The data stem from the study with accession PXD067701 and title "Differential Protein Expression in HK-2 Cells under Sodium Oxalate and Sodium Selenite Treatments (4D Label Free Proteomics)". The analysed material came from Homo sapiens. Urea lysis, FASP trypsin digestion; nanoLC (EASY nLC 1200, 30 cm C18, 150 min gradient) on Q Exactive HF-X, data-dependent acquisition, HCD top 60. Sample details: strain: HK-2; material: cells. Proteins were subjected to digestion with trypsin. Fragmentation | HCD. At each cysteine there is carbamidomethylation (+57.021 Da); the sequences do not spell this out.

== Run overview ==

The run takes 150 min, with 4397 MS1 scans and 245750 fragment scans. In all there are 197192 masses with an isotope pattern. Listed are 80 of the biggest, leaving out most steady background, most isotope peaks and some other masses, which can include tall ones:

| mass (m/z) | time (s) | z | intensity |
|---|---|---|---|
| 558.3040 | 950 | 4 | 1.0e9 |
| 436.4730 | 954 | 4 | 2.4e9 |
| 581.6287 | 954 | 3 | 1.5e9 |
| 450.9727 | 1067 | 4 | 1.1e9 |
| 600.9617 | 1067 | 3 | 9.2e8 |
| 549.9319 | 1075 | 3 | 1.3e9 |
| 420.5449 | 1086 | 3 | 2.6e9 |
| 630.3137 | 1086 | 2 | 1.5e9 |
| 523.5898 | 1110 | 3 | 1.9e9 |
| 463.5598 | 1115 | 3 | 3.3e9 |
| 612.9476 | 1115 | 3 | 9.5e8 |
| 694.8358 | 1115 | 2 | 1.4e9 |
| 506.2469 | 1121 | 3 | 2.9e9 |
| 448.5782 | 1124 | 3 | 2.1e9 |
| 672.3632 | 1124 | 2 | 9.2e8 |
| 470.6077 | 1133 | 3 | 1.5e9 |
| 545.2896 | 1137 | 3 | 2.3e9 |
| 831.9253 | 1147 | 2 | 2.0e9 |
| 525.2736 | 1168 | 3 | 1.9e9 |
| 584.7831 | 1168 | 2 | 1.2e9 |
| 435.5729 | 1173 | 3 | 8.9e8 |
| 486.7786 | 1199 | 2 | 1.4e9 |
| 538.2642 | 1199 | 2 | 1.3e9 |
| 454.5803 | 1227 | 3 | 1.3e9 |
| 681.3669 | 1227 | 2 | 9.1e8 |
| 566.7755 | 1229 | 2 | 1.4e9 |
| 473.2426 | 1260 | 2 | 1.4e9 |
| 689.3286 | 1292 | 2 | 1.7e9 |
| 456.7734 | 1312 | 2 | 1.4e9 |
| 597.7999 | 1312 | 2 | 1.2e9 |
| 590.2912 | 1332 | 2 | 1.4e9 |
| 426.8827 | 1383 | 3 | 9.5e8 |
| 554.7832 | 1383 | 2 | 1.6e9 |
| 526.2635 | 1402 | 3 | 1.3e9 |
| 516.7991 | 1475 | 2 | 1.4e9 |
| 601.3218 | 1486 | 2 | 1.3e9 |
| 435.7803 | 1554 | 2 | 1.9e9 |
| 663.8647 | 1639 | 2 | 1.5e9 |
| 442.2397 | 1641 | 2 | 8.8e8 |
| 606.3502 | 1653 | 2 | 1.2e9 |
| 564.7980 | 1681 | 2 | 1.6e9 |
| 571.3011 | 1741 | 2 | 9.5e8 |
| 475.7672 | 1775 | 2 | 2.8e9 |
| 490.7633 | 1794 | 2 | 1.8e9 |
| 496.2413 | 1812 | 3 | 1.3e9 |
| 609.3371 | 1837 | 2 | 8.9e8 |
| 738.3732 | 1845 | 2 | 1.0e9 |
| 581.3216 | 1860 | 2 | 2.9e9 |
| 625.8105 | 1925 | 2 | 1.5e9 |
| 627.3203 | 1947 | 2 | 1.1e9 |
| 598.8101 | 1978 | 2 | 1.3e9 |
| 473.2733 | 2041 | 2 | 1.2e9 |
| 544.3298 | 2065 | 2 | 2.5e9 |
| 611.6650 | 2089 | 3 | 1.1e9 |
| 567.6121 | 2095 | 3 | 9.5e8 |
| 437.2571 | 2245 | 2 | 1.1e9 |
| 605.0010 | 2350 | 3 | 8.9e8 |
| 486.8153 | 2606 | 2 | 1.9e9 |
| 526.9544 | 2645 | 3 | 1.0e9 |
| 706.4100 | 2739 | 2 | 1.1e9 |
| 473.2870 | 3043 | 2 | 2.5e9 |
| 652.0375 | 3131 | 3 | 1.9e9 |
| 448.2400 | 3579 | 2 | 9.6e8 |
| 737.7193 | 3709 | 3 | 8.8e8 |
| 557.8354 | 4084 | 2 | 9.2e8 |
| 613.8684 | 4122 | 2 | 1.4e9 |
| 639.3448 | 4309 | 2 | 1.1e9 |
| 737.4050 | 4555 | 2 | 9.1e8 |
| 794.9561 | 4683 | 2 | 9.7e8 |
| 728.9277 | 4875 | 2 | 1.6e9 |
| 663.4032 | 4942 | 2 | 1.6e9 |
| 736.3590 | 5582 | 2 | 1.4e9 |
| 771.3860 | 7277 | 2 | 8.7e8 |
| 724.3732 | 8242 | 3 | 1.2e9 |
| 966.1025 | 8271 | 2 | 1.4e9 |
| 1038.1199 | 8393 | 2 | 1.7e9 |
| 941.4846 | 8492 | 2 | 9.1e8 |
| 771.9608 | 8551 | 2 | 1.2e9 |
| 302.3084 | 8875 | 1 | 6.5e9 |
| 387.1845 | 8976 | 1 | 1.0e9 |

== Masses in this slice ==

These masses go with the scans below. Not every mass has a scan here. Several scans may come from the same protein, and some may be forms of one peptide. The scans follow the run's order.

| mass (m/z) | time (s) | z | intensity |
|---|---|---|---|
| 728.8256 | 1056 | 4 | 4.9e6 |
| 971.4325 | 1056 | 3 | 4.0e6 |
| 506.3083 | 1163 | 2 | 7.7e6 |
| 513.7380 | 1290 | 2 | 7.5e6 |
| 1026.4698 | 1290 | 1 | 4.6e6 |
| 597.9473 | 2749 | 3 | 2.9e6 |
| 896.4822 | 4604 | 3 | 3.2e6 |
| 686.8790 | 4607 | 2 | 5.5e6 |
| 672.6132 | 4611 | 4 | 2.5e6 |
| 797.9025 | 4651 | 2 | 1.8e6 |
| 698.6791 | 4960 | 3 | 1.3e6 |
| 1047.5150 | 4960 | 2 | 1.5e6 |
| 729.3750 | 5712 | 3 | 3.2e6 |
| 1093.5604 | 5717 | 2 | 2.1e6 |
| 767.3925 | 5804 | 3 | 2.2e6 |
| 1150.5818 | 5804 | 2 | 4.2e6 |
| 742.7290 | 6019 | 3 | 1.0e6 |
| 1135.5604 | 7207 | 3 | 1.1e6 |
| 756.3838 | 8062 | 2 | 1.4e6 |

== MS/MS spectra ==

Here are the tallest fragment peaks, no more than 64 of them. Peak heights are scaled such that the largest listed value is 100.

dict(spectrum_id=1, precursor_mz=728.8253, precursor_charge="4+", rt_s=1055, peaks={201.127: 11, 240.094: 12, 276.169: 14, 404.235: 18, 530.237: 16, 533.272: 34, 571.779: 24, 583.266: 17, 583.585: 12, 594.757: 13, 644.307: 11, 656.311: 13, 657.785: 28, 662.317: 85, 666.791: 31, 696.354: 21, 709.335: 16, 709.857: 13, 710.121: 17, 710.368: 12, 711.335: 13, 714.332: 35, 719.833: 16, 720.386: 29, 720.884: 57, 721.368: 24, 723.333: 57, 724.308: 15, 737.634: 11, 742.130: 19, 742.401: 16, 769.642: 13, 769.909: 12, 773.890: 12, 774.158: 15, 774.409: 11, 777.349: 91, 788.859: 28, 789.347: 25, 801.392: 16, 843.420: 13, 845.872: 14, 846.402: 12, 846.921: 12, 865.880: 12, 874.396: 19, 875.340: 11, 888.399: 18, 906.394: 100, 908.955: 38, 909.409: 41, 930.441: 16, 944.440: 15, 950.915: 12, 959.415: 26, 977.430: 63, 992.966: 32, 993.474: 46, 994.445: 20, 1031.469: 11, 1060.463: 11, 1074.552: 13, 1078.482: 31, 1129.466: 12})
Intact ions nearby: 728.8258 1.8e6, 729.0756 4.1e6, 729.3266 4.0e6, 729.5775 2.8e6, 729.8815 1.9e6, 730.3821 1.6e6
Assignments: 276.17 (y2 +TR), 404.24 (y3 +Q), 533.27 (y4 +E), 662.32 (y5 +E), 777.35 (y6 +D), 906.39 (y7 +E), 977.43 (y8 +A), 1078.48 (y9 +T), 583.27 (y10^2+ +S), 801.39 (b6), 930.44 (b7 +E), 530.24 (b8^2+ +E), 594.76 (b9^2+ +E), 666.79 (b11^2+ +GS), 723.33 (b12^2+ +I), 788.86 (b13^2+ +M), 845.87 (b14^2+ +N), 874.40 (b15^2+ +G), 644.31 (y5-H2O), 959.42 (y8-H2O), 1060.46 (y9-H2O), 657.79 (b11-H2O^2+), 714.33 (b12-H2O^2+), 865.88 (b15-NH3^2+), 201.13 (SI internal)
Likeliest peptide: KREEEEEEEGSIMNGSTAEDEEQTR (0.99)
Protein: Nexilin (NEXN, Q0ZGT2)

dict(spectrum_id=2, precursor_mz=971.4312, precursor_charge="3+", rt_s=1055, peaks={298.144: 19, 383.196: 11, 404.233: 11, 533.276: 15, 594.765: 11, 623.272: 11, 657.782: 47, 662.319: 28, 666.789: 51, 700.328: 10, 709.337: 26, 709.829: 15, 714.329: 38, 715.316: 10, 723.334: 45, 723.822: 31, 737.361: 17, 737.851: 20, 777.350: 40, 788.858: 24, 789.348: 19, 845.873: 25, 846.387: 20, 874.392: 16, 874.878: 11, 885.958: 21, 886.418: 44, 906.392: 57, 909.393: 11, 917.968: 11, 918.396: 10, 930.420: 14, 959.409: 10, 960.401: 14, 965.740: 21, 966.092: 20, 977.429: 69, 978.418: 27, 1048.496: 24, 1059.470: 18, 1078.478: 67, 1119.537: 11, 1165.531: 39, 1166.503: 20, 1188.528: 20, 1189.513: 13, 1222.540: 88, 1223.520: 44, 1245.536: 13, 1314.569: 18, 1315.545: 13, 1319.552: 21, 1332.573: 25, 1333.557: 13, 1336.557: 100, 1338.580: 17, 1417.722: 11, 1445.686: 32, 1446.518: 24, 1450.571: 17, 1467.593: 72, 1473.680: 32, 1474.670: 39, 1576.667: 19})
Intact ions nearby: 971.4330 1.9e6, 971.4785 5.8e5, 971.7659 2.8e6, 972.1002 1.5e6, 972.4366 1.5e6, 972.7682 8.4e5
Same neutral mass as scan 1, at another charge and at about the same time. Shared peaks include that scan's b15^2+, y3, y4, y5, y6, y7, y8 and y9.
Assignments: 404.23 (y3 +QTR), 533.28 (y4 +E), 662.32 (y5 +E), 777.35 (y6 +D), 906.39 (y7 +E), 977.43 (y8 +A), 1078.48 (y9 +T), 1165.53 (y10 +S), 1222.54 (y11 +G), 1336.56 (y12 +N), 1467.59 (y13 +M), 930.42 (b7), 1059.47 (b8 +E), 1188.53 (b9 +E), 594.77 (b9^2+), 1245.54 (b10 +G), 623.27 (b10^2+), 1332.57 (b11 +S), 666.79 (b11^2+), 723.33 (b12^2+ +I), 788.86 (b13^2+ +M), 845.87 (b14^2+ +N), 874.39 (b15^2+ +G), 959.41 (y8-H2O), 960.40 (y8-NH3), 1319.55 (y12-NH3), 1450.57 (y13-NH3), 918.40 (y17-H2O^2+), 1314.57 (b11-H2O), 1315.55 (b11-NH3), 657.78 (b11-H2O^2+), 714.33 (b12-H2O^2+), 909.39 (b16-NH3^2+), 965.74 (parent-NH3^3+)
Likeliest peptide: KREEEEEEEGSIMNGSTAEDEEQTR (0.99)
Protein: Nexilin (NEXN, Q0ZGT2)

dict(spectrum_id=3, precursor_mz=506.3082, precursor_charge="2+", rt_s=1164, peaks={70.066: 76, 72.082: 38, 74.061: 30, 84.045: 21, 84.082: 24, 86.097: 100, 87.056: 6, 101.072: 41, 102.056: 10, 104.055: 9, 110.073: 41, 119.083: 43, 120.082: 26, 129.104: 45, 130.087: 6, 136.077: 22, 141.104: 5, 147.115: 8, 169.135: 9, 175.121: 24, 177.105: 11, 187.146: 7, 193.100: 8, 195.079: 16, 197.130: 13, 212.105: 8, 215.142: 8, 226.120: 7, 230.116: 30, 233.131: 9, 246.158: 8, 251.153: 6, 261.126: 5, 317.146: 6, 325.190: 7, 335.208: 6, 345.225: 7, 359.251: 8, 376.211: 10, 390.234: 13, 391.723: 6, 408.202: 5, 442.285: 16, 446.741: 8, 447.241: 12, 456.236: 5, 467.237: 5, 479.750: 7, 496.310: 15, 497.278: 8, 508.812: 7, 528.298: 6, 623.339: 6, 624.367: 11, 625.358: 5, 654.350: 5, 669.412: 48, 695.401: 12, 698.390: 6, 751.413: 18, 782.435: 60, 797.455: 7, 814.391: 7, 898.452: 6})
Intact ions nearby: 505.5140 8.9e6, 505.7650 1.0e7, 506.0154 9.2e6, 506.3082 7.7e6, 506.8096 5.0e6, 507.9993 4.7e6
Assignments: 175.12 (y1 +R), 246.16 (y2 +A), 345.23 (y3 +V), 669.41 (y6 +PQV), 335.21 (y6^2+), 797.46 (y7 +Q), 215.14 (b2 +LT), 197.13 (b2-H2O), 325.19 (b3-H2O), 187.15 (a2), 70.07 (immonium P), 72.08 (immonium V), 74.06 (immonium T), 84.05 (immonium Q-NH3), 86.10 (immonium L/I), 101.07 (immonium Q)
Likeliest peptide: LTQPQVVAR (0.60); else other (0.40)
Protein: Synaptogyrin-2 (SYNGR2, O43760) (or a close relative), if the peptide is right

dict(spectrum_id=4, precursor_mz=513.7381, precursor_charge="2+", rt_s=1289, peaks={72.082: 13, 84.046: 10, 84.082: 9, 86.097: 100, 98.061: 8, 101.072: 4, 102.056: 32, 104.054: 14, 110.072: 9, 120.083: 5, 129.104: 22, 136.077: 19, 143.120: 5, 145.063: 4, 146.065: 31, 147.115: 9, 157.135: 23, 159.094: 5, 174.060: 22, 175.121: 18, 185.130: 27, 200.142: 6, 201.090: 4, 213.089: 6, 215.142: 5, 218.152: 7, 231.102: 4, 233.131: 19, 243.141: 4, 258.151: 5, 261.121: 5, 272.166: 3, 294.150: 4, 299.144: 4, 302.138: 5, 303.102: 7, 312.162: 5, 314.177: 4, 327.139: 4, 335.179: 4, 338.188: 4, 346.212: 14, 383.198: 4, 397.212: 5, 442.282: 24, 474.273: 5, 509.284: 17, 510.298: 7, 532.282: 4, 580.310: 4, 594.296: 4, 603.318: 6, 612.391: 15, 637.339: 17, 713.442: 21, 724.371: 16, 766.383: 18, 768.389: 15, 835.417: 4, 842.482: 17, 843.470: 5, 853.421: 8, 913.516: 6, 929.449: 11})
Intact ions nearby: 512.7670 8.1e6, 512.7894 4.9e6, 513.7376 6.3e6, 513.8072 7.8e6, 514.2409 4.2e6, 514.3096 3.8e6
Assignments: 147.12 (y1 +K), 218.15 (y2 +A), 346.21 (y4 +GA), 509.28 (y5 +Y), 580.31 (y6 +A), 637.34 (y7 +G), 724.37 (y8 +S), 853.42 (y9 +E), 174.06 (b1 +(ac)-M), 303.10 (b2 +E), 129.10 (y1-H2O), 200.14 (y2-H2O), 272.17 (y3-NH3), 146.07 (a1), 84.05 (immonium E-H2O), 84.08 (immonium K-NH3), 102.06 (immonium E), 104.05 (immonium M), 136.08 (immonium Y)
Likeliest peptide: (ac)-MESGAYGAAK (0.99)
Protein: Synaptogyrin-2 (SYNGR2, O43760)

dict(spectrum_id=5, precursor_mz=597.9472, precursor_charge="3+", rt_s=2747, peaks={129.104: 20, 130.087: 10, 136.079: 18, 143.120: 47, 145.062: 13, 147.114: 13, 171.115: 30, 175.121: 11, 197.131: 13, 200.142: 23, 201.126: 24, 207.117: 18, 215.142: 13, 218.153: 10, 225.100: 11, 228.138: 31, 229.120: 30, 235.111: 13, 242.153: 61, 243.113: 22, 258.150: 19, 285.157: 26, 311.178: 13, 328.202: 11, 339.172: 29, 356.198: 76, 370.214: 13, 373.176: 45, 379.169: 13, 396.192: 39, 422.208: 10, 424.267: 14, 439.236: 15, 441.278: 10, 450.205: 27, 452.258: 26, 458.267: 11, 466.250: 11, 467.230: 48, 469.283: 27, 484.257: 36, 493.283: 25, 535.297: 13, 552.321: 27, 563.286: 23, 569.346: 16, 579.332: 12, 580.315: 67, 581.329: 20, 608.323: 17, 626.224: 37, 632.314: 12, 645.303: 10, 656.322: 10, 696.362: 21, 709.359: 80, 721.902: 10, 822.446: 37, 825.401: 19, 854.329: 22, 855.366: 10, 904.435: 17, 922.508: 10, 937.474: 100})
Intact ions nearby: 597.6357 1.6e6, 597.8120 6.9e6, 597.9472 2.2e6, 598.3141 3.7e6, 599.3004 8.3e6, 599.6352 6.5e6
Assignments: 147.11 (y1 +K), 696.36 (y6), 825.40 (y7 +E), 225.10 (b2 +SH), 626.22 (b6), 854.33 (b8 +ID), 129.10 (y1-H2O), 130.09 (y1-NH3), 632.31 (y11-NH3^2+)
Likeliest peptide: SHDDGNIDLESDSFLK (0.90)
Protein: Protein SON (SON, P18583)
Probably mixed in: SGIDITDFQAK [z=2] - 145.06 (b2), 218.15 (y2), 258.15 (b3), 373.18 (b4), 493.28 (y4), 709.36 (y6), 822.45 (y7), 937.47 (y8)

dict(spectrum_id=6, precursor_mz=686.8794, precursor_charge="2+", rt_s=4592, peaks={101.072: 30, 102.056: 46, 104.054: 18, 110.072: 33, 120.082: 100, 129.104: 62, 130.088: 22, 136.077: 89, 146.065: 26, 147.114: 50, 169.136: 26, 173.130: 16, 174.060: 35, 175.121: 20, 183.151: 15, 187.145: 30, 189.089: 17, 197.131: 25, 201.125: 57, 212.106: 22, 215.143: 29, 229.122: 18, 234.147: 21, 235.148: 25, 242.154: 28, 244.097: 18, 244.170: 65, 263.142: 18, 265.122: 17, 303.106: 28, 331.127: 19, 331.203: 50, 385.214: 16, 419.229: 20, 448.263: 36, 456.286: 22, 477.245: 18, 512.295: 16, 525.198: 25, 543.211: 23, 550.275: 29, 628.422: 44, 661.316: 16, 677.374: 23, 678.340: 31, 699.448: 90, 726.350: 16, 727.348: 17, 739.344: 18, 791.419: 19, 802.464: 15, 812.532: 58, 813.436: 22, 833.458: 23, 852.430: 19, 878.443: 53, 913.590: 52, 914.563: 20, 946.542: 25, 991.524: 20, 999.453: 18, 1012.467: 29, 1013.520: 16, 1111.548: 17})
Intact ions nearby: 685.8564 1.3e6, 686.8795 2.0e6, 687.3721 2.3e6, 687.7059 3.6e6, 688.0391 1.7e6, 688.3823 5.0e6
Assignments: 147.11 (y1 +K), 244.17 (y2 +P), 331.20 (y3 +S), 628.42 (y6 +ALL), 699.45 (y7 +A), 812.53 (y8 +L), 913.59 (y9 +T), 129.10 (y1-H2O), 130.09 (y1-NH3), 543.21 (b5-H2O), 727.35 (b7-H2O), 102.06 (a1), 189.09 (a2), 331.13 (SDQ internal), 101.07 (immonium Q)
Likeliest peptide: ESDQTLAALLSPK (0.99)
Protein: Protein SON (SON, P18583)
Probably mixed in: LTLQPVDNSTISLQMGTNK [z=3] - 215.14 (b2), 419.23 (y4), 456.29 (b4), 550.28 (y5), 791.42 (y7)

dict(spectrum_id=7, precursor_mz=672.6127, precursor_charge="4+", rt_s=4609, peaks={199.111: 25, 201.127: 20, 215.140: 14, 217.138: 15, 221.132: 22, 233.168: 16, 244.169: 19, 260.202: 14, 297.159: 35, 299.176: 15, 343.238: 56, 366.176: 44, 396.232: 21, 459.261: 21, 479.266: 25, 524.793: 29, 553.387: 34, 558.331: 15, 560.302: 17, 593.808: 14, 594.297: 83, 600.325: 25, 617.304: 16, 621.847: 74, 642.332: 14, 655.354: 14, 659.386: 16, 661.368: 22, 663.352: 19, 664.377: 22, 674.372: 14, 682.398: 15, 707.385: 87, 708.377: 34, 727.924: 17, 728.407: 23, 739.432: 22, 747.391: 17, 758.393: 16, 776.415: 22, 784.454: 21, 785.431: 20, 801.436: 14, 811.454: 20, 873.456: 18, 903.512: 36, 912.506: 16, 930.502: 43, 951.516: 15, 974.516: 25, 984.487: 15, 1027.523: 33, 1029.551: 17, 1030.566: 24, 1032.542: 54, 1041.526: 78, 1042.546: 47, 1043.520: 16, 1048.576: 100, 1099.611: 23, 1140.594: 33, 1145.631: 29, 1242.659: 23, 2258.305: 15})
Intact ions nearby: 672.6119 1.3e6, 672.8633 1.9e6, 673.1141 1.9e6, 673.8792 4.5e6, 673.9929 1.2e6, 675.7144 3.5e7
Assignments: 343.24 (y3 +PVK), 811.45 (y7), 912.51 (y8 +T), 1027.52 (y9 +D), 1242.66 (y11 +SK), 621.85 (y11^2+), 727.92 (y13^2+ +LV), 366.18 (b3 +DIH), 479.27 (b4 +L), 594.30 (b5 +D), 707.39 (b6 +L), 617.30 (b11^2+), 776.42 (y14-NH3^2+), 873.46 (b8-H2O), 758.39 (b14-NH3^2+), 201.13 (a2)
Likeliest peptide: DIHLDLPSNNNLVSKDTEEPLPVK (0.90)
Protein: Protein SON (SON, P18583)

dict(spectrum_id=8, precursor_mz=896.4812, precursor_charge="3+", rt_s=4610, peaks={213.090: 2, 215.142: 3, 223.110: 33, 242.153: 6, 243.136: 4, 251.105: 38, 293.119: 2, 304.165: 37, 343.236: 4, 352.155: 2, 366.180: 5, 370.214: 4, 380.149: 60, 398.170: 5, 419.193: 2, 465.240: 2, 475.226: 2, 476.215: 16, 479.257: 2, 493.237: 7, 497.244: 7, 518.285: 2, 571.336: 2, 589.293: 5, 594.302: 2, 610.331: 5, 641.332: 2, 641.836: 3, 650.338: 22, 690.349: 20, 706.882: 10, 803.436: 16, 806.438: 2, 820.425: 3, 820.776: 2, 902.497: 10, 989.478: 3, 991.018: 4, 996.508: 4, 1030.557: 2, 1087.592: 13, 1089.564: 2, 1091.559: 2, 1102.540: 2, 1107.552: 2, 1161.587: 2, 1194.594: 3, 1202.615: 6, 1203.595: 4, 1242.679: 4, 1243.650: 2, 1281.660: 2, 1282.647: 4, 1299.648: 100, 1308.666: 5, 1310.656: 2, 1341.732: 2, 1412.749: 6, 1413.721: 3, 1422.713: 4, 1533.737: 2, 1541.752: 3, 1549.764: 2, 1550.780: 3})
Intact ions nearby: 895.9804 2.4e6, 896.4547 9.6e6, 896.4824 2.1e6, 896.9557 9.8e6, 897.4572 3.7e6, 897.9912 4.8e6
Same neutral mass as scan 7, at another charge and at about the same time. The peaks in common include scan 7's b3, b4, y3 and y11.
Assignments: 343.24 (y3 +PVK), 1242.68 (y11), 1341.73 (y12 +V), 991.02 (y18^2+), 366.18 (b3 +DIH), 479.26 (b4 +L), 1107.55 (b20-H2O^2+)
Likeliest peptide: DIHLDLPSNNNLVSKDTEEPLPVK (0.90)
Protein: Protein SON (SON, P18583)

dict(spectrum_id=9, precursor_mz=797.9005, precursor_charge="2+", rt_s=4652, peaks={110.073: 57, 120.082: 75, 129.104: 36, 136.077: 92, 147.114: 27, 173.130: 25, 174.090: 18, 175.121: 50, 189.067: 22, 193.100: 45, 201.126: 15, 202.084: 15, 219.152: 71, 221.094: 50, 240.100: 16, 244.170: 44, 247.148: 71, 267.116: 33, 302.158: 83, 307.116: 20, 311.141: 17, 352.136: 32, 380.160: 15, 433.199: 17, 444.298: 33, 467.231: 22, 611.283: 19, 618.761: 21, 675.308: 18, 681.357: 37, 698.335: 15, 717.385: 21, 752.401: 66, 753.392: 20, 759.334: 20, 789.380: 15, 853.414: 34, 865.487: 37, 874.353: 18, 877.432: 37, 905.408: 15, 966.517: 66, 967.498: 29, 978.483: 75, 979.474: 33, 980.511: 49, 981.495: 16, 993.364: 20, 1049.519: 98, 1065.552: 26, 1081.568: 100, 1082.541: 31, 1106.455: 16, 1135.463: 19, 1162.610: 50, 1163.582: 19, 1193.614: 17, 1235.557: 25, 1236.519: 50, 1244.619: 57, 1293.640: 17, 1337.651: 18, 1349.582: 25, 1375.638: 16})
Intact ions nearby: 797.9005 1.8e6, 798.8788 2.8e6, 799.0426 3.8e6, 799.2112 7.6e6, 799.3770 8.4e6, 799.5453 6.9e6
Assignments: 175.12 (y1 +R), 444.30 (y4 +GIV), 877.43 (y8), 978.48 (y9 +T), 1049.52 (y10 +A), 1162.61 (y11 +L), 1293.64 (y12 +M), 302.16 (b3 +MGL), 433.20 (b4 +M), 789.38 (parent-NH3^2+)
Likeliest peptide: MGLMLATCSADGIVR (0.99)
Protein: Nucleoporin SEH1 (SEH1L, Q96EE3)

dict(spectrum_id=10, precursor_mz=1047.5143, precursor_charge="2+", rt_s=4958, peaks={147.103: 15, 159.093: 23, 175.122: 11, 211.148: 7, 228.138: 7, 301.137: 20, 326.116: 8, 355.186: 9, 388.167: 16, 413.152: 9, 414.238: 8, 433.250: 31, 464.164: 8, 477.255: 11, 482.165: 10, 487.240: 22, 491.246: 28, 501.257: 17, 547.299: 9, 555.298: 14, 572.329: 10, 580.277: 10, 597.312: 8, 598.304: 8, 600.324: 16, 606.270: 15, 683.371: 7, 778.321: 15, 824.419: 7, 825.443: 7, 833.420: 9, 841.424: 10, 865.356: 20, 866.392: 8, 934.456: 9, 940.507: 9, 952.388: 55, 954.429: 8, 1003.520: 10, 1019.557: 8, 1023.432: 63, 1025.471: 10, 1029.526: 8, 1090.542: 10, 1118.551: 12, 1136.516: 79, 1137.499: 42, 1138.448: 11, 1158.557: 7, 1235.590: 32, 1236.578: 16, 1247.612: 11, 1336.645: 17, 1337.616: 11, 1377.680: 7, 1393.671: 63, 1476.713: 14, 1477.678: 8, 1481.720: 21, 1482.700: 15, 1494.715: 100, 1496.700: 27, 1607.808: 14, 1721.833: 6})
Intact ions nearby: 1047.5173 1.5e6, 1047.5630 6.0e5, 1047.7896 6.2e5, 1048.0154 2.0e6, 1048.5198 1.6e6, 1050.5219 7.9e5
Assignments: 175.12 (y1 +R), 491.25 (y4 +GCV), 606.27 (y5 +D), 778.32 (y7 +GD), 865.36 (y8 +S), 952.39 (y9 +S), 1023.43 (y10 +A), 1136.52 (y11 +L), 1235.59 (y12 +V), 1336.65 (y13 +T), 1393.67 (y14 +G), 1494.72 (y15 +T), 1607.81 (y16 +I), 1721.83 (y17 +N), 487.24 (b4), 600.32 (b5 +I), 1476.71 (y15-H2O), 1477.68 (y15-NH3), 355.19 (b3-H2O), 683.37 (b6-H2O), 841.42 (b8-H2O), 940.51 (b9-H2O), 572.33 (a5), 228.14 (NI internal), 388.17 (SWN internal), 159.09 (immonium W)
Likeliest peptide: VSWNITGTVLASSGDDGCVR (0.99)
Protein: Nucleoporin SEH1 (SEH1L, Q96EE3)

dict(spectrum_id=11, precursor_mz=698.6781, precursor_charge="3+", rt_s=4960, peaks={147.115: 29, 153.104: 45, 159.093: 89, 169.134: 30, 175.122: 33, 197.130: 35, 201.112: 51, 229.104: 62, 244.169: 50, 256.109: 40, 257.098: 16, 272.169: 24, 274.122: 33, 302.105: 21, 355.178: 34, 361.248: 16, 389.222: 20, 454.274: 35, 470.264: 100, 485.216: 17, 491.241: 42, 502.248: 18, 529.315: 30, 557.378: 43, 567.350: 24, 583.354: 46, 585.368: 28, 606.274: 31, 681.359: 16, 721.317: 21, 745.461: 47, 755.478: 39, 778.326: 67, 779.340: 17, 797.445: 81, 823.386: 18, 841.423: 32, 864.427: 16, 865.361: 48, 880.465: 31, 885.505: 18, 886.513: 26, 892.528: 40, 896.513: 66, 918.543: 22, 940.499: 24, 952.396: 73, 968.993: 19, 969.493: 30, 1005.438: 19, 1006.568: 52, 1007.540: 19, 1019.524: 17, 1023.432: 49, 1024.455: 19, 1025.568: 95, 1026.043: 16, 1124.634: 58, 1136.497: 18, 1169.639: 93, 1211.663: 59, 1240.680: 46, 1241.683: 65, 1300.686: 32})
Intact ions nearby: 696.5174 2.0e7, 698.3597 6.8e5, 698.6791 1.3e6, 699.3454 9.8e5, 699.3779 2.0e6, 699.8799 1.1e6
Same neutral mass as scan 10, in a different charge state and at about the same time. Recurring here: that scan's y1, y4, y5, y7, y8, y9 and y10.
Assignments: 175.12 (y1 +R), 491.24 (y4 +GCV), 606.27 (y5 +D), 778.33 (y7 +GD), 865.36 (y8 +S), 952.40 (y9 +S), 1023.43 (y10 +A), 355.18 (b3-H2O), 841.42 (b8-H2O), 940.50 (b9-H2O), 1124.63 (b11-H2O), 1211.66 (b12-H2O), 159.09 (immonium W)
Likeliest peptide: VSWNITGTVLASSGDDGCVR (0.90)
Protein: Nucleoporin SEH1 (SEH1L, Q96EE3)

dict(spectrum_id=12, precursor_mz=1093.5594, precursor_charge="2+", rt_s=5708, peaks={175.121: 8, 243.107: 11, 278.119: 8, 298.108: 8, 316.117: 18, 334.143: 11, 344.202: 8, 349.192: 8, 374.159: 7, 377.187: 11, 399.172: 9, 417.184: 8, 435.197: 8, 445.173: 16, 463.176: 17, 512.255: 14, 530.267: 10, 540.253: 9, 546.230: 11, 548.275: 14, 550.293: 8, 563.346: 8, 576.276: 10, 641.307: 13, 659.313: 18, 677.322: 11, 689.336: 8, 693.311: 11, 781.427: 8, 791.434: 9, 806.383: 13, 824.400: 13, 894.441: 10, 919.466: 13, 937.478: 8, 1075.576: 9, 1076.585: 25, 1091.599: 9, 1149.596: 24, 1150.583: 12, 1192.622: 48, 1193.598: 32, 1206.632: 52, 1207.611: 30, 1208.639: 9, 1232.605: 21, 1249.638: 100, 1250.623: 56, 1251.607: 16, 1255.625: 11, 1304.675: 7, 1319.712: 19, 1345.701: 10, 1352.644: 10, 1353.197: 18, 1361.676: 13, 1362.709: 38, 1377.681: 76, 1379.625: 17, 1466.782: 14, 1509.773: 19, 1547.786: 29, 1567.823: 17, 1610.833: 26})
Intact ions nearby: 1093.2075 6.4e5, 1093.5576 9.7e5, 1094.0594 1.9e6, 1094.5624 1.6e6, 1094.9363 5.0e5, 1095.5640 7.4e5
Assignments: 550.29 (y5), 894.44 (y8 +NMV), 1377.68 (y13), 689.34 (y13^2+), 1547.79 (y15 +GL), 278.12 (b3 +YGG), 377.19 (b4 +V), 540.25 (b5 +Y), 1193.60 (b12), 349.19 (a4), 512.26 (a5)
Likeliest peptide: YGGVYVGLPSEAVNMVSSQTK (0.85); else other (0.15)
Protein: Overexpressed in colon carcinoma 1 protein (OCC1, Q8TAD7)

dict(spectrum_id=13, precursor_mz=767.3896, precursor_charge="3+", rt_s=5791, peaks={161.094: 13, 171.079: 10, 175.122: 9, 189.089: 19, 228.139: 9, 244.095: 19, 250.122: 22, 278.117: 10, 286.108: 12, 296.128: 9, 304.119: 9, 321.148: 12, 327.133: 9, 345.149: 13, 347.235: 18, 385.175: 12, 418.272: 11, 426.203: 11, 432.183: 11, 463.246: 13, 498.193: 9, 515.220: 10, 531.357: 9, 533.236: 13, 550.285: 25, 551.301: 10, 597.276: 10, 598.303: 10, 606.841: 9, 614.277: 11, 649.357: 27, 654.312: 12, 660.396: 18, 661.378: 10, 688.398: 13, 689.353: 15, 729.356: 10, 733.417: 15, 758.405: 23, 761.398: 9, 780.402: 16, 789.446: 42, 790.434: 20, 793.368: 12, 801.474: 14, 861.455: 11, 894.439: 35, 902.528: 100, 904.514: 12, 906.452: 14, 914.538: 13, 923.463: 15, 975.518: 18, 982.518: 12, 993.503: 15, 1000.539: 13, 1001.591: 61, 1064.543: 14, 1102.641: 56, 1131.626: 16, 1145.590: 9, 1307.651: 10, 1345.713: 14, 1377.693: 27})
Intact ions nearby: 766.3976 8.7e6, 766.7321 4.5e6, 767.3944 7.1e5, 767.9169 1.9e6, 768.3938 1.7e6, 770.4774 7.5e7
Compared with scan 12, the neutral mass is about 114.04 Da heavier. The peaks in common include scan 12's y5, y8 and y13. Shifted by that mass: scan 12's b12 to 1307.65 (b13 here).
Assignments: 463.25 (y4), 550.29 (y5 +S), 649.36 (y6 +V), 780.40 (y7 +M), 894.44 (y8 +N), 993.50 (y9 +V), 1064.54 (y10 +A), 1377.69 (y13 +PSE), 278.12 (b2 +NY), 923.46 (b9), 1307.65 (b13), 906.45 (b9-NH3), 250.12 (a2), 385.18 (PSEA internal)
Likeliest peptide: NYGGVYVGLPSEAVNMVSSQTK (0.90)
Protein: Overexpressed in colon carcinoma 1 protein (OCC1, Q8TAD7)
Probably mixed in: STDQTVLEELASIK [z=2] - 189.09 (b2), 660.40 (y6), 902.53 (y8), 1001.59 (y9), 1102.64 (y10)

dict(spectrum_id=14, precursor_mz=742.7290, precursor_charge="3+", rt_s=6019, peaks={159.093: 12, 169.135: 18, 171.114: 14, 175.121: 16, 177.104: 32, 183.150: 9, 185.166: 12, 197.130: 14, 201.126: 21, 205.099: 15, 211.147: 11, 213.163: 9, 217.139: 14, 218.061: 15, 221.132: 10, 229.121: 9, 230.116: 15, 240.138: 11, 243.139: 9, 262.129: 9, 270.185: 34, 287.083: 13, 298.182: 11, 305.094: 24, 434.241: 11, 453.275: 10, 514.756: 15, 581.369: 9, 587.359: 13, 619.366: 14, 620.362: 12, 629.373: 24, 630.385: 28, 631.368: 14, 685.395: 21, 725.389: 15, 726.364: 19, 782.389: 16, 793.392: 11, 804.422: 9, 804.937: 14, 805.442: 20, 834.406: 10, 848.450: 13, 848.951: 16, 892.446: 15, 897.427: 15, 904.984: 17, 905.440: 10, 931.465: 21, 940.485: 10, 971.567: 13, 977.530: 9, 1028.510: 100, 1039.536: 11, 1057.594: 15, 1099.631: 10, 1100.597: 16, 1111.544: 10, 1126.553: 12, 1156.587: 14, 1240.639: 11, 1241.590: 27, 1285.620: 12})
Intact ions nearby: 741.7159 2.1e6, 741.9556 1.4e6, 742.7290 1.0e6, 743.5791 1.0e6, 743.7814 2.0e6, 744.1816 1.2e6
Assignments: 175.12 (y1 +R), 834.41 (y7), 931.47 (y8 +P), 1028.51 (y9 +P), 514.76 (y9^2+), 1156.59 (y10 +K), 1285.62 (y11 +E), 804.94 (y14^2+ +PLL), 848.45 (y15^2+ +S), 904.98 (y16^2+ +L), 218.06 (b2 +CG), 305.09 (b3 +S), 287.08 (b3-H2O), 453.28 (PLLE internal), 581.37 (PLLEK internal), 159.09 (immonium W), 805.44 (y14^2+ iso1), 848.95 (y15^2+ iso1)
Likeliest peptide: CGSLLSPLLEKPPPSWSAMR (0.99)
Protein: DNA-directed RNA polymerase I subunit RPA2 (POLR1B, Q9H9Y6)

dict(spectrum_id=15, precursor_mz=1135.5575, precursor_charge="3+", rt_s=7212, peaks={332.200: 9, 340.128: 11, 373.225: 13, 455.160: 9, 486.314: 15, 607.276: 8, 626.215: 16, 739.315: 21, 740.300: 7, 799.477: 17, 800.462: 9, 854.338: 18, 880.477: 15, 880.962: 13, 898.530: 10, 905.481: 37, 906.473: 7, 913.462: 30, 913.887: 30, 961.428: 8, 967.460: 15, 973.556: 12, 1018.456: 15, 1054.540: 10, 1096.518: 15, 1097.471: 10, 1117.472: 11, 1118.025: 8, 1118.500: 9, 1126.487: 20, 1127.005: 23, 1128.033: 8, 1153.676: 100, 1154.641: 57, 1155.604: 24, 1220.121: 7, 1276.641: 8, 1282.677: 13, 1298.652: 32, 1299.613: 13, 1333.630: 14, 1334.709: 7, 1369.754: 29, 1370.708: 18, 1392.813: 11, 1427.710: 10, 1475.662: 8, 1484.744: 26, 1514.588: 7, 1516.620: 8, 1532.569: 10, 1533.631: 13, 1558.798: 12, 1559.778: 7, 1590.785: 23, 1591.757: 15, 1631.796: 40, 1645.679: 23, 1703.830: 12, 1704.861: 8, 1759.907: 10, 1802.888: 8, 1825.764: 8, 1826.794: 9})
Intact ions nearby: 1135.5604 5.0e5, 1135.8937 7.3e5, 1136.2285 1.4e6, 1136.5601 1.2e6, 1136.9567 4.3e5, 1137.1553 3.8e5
Assignments: 373.23 (y3 +PTR), 486.31 (y4 +L), 799.48 (y7 +ALE), 898.53 (y8 +V), 1153.68 (y11 +PSA), 1282.68 (y12 +E), 1369.75 (y13 +S), 1484.74 (y14 +D), 1631.80 (y15 +F), 1759.91 (y16 +K), 880.48 (y16^2+), 1590.79 (y29^2+), 340.13 (b3 +SHD), 455.16 (b4 +D), 626.22 (b6 +GN), 739.32 (b7 +I), 854.34 (b8 +D), 1645.68 (b15), 1018.46 (b18^2+ +KFD), 1126.49 (b20^2+ +SE), 1514.59 (b14-H2O), 1117.47 (b20-H2O^2+)
Likeliest peptide: SHDDGNIDLESDSFLKFDSEPSAVALELPTR (0.99)
Protein: Protein SON (SON, P18583)

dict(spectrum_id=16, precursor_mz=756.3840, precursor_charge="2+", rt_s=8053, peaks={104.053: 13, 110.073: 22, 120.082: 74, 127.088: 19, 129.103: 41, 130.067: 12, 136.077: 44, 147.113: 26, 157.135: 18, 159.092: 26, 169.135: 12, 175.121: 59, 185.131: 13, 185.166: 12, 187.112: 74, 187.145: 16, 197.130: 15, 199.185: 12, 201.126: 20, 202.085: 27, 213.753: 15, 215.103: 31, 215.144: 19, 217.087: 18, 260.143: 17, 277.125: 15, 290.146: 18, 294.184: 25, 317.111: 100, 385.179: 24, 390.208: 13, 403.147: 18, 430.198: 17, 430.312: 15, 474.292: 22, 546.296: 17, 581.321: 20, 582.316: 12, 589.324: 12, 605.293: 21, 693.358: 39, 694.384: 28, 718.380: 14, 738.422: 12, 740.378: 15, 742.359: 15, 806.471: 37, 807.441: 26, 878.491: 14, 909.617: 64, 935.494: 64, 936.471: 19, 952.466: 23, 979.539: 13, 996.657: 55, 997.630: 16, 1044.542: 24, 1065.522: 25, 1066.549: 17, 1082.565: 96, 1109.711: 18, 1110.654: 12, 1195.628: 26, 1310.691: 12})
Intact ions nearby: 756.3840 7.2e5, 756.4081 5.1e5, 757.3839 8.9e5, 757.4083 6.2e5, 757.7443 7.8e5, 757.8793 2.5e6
Assignments: 175.12 (y1 +R), 546.30 (y4 +EIE), 693.36 (y5 +F), 935.49 (y7 +EI), 1082.57 (y8 +F), 1310.69 (y10 +DL), 202.09 (b2 +SN), 317.11 (b3 +D), 430.20 (b4 +L), 1065.52 (y8-NH3), 589.32 (y9-H2O^2+), 390.21 (LFE internal), 120.08 (immonium F)
Likeliest peptide: SNDLFEIFEIER (0.99)
Protein: Nephronectin (NPNT, Q6UXI9)

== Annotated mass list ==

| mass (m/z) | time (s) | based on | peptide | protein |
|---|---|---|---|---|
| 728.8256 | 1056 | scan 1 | KREEEEEEEGSIMNGSTAEDEEQTR | NEXN |
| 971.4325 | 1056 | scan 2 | KREEEEEEEGSIMNGSTAEDEEQTR | NEXN |
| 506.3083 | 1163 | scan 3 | LTQPQVVAR (uncertain) | SYNGR2 (or a close relative), if the peptide is right |
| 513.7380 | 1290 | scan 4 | (ac)-MESGAYGAAK | SYNGR2 |
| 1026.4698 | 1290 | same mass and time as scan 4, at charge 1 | (ac)-MESGAYGAAK | SYNGR2 |
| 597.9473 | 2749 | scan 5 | SHDDGNIDLESDSFLK | SON |
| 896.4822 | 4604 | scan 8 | DIHLDLPSNNNLVSKDTEEPLPVK | SON |
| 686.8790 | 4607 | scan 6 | ESDQTLAALLSPK | SON |
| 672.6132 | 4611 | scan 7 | DIHLDLPSNNNLVSKDTEEPLPVK | SON |
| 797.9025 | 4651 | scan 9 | MGLMLATCSADGIVR | SEH1L |
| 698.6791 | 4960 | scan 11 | VSWNITGTVLASSGDDGCVR | SEH1L |
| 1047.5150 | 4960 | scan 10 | VSWNITGTVLASSGDDGCVR | SEH1L |
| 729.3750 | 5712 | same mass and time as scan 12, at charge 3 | YGGVYVGLPSEAVNMVSSQTK | OCC1 |
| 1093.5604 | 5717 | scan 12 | YGGVYVGLPSEAVNMVSSQTK | OCC1 |
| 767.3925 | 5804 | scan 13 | NYGGVYVGLPSEAVNMVSSQTK | OCC1 |
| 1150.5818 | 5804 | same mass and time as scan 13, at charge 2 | NYGGVYVGLPSEAVNMVSSQTK | OCC1 |
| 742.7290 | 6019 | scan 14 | CGSLLSPLLEKPPPSWSAMR | POLR1B |
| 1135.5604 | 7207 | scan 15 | SHDDGNIDLESDSFLKFDSEPSAVALELPTR | SON |
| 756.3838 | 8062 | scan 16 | SNDLFEIFEIER | NPNT |

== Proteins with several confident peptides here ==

- Scans 5, 6, 7, 8 and 15: 4 peptides of Protein SON (SON, P18583). These scans cover residues 142-172 and 1663-1699 of its 2426 residues.
- Scans 9, 10 and 11: 2 peptides of Nucleoporin SEH1 (SEH1L, Q96EE3). These scans cover residues 126-140 and 284-303 of its 360 residues.
- Scans 12 and 13: 2 peptides of Overexpressed in colon carcinoma 1 protein (OCC1, Q8TAD7). These scans cover residues 37-58 of its 63 residues.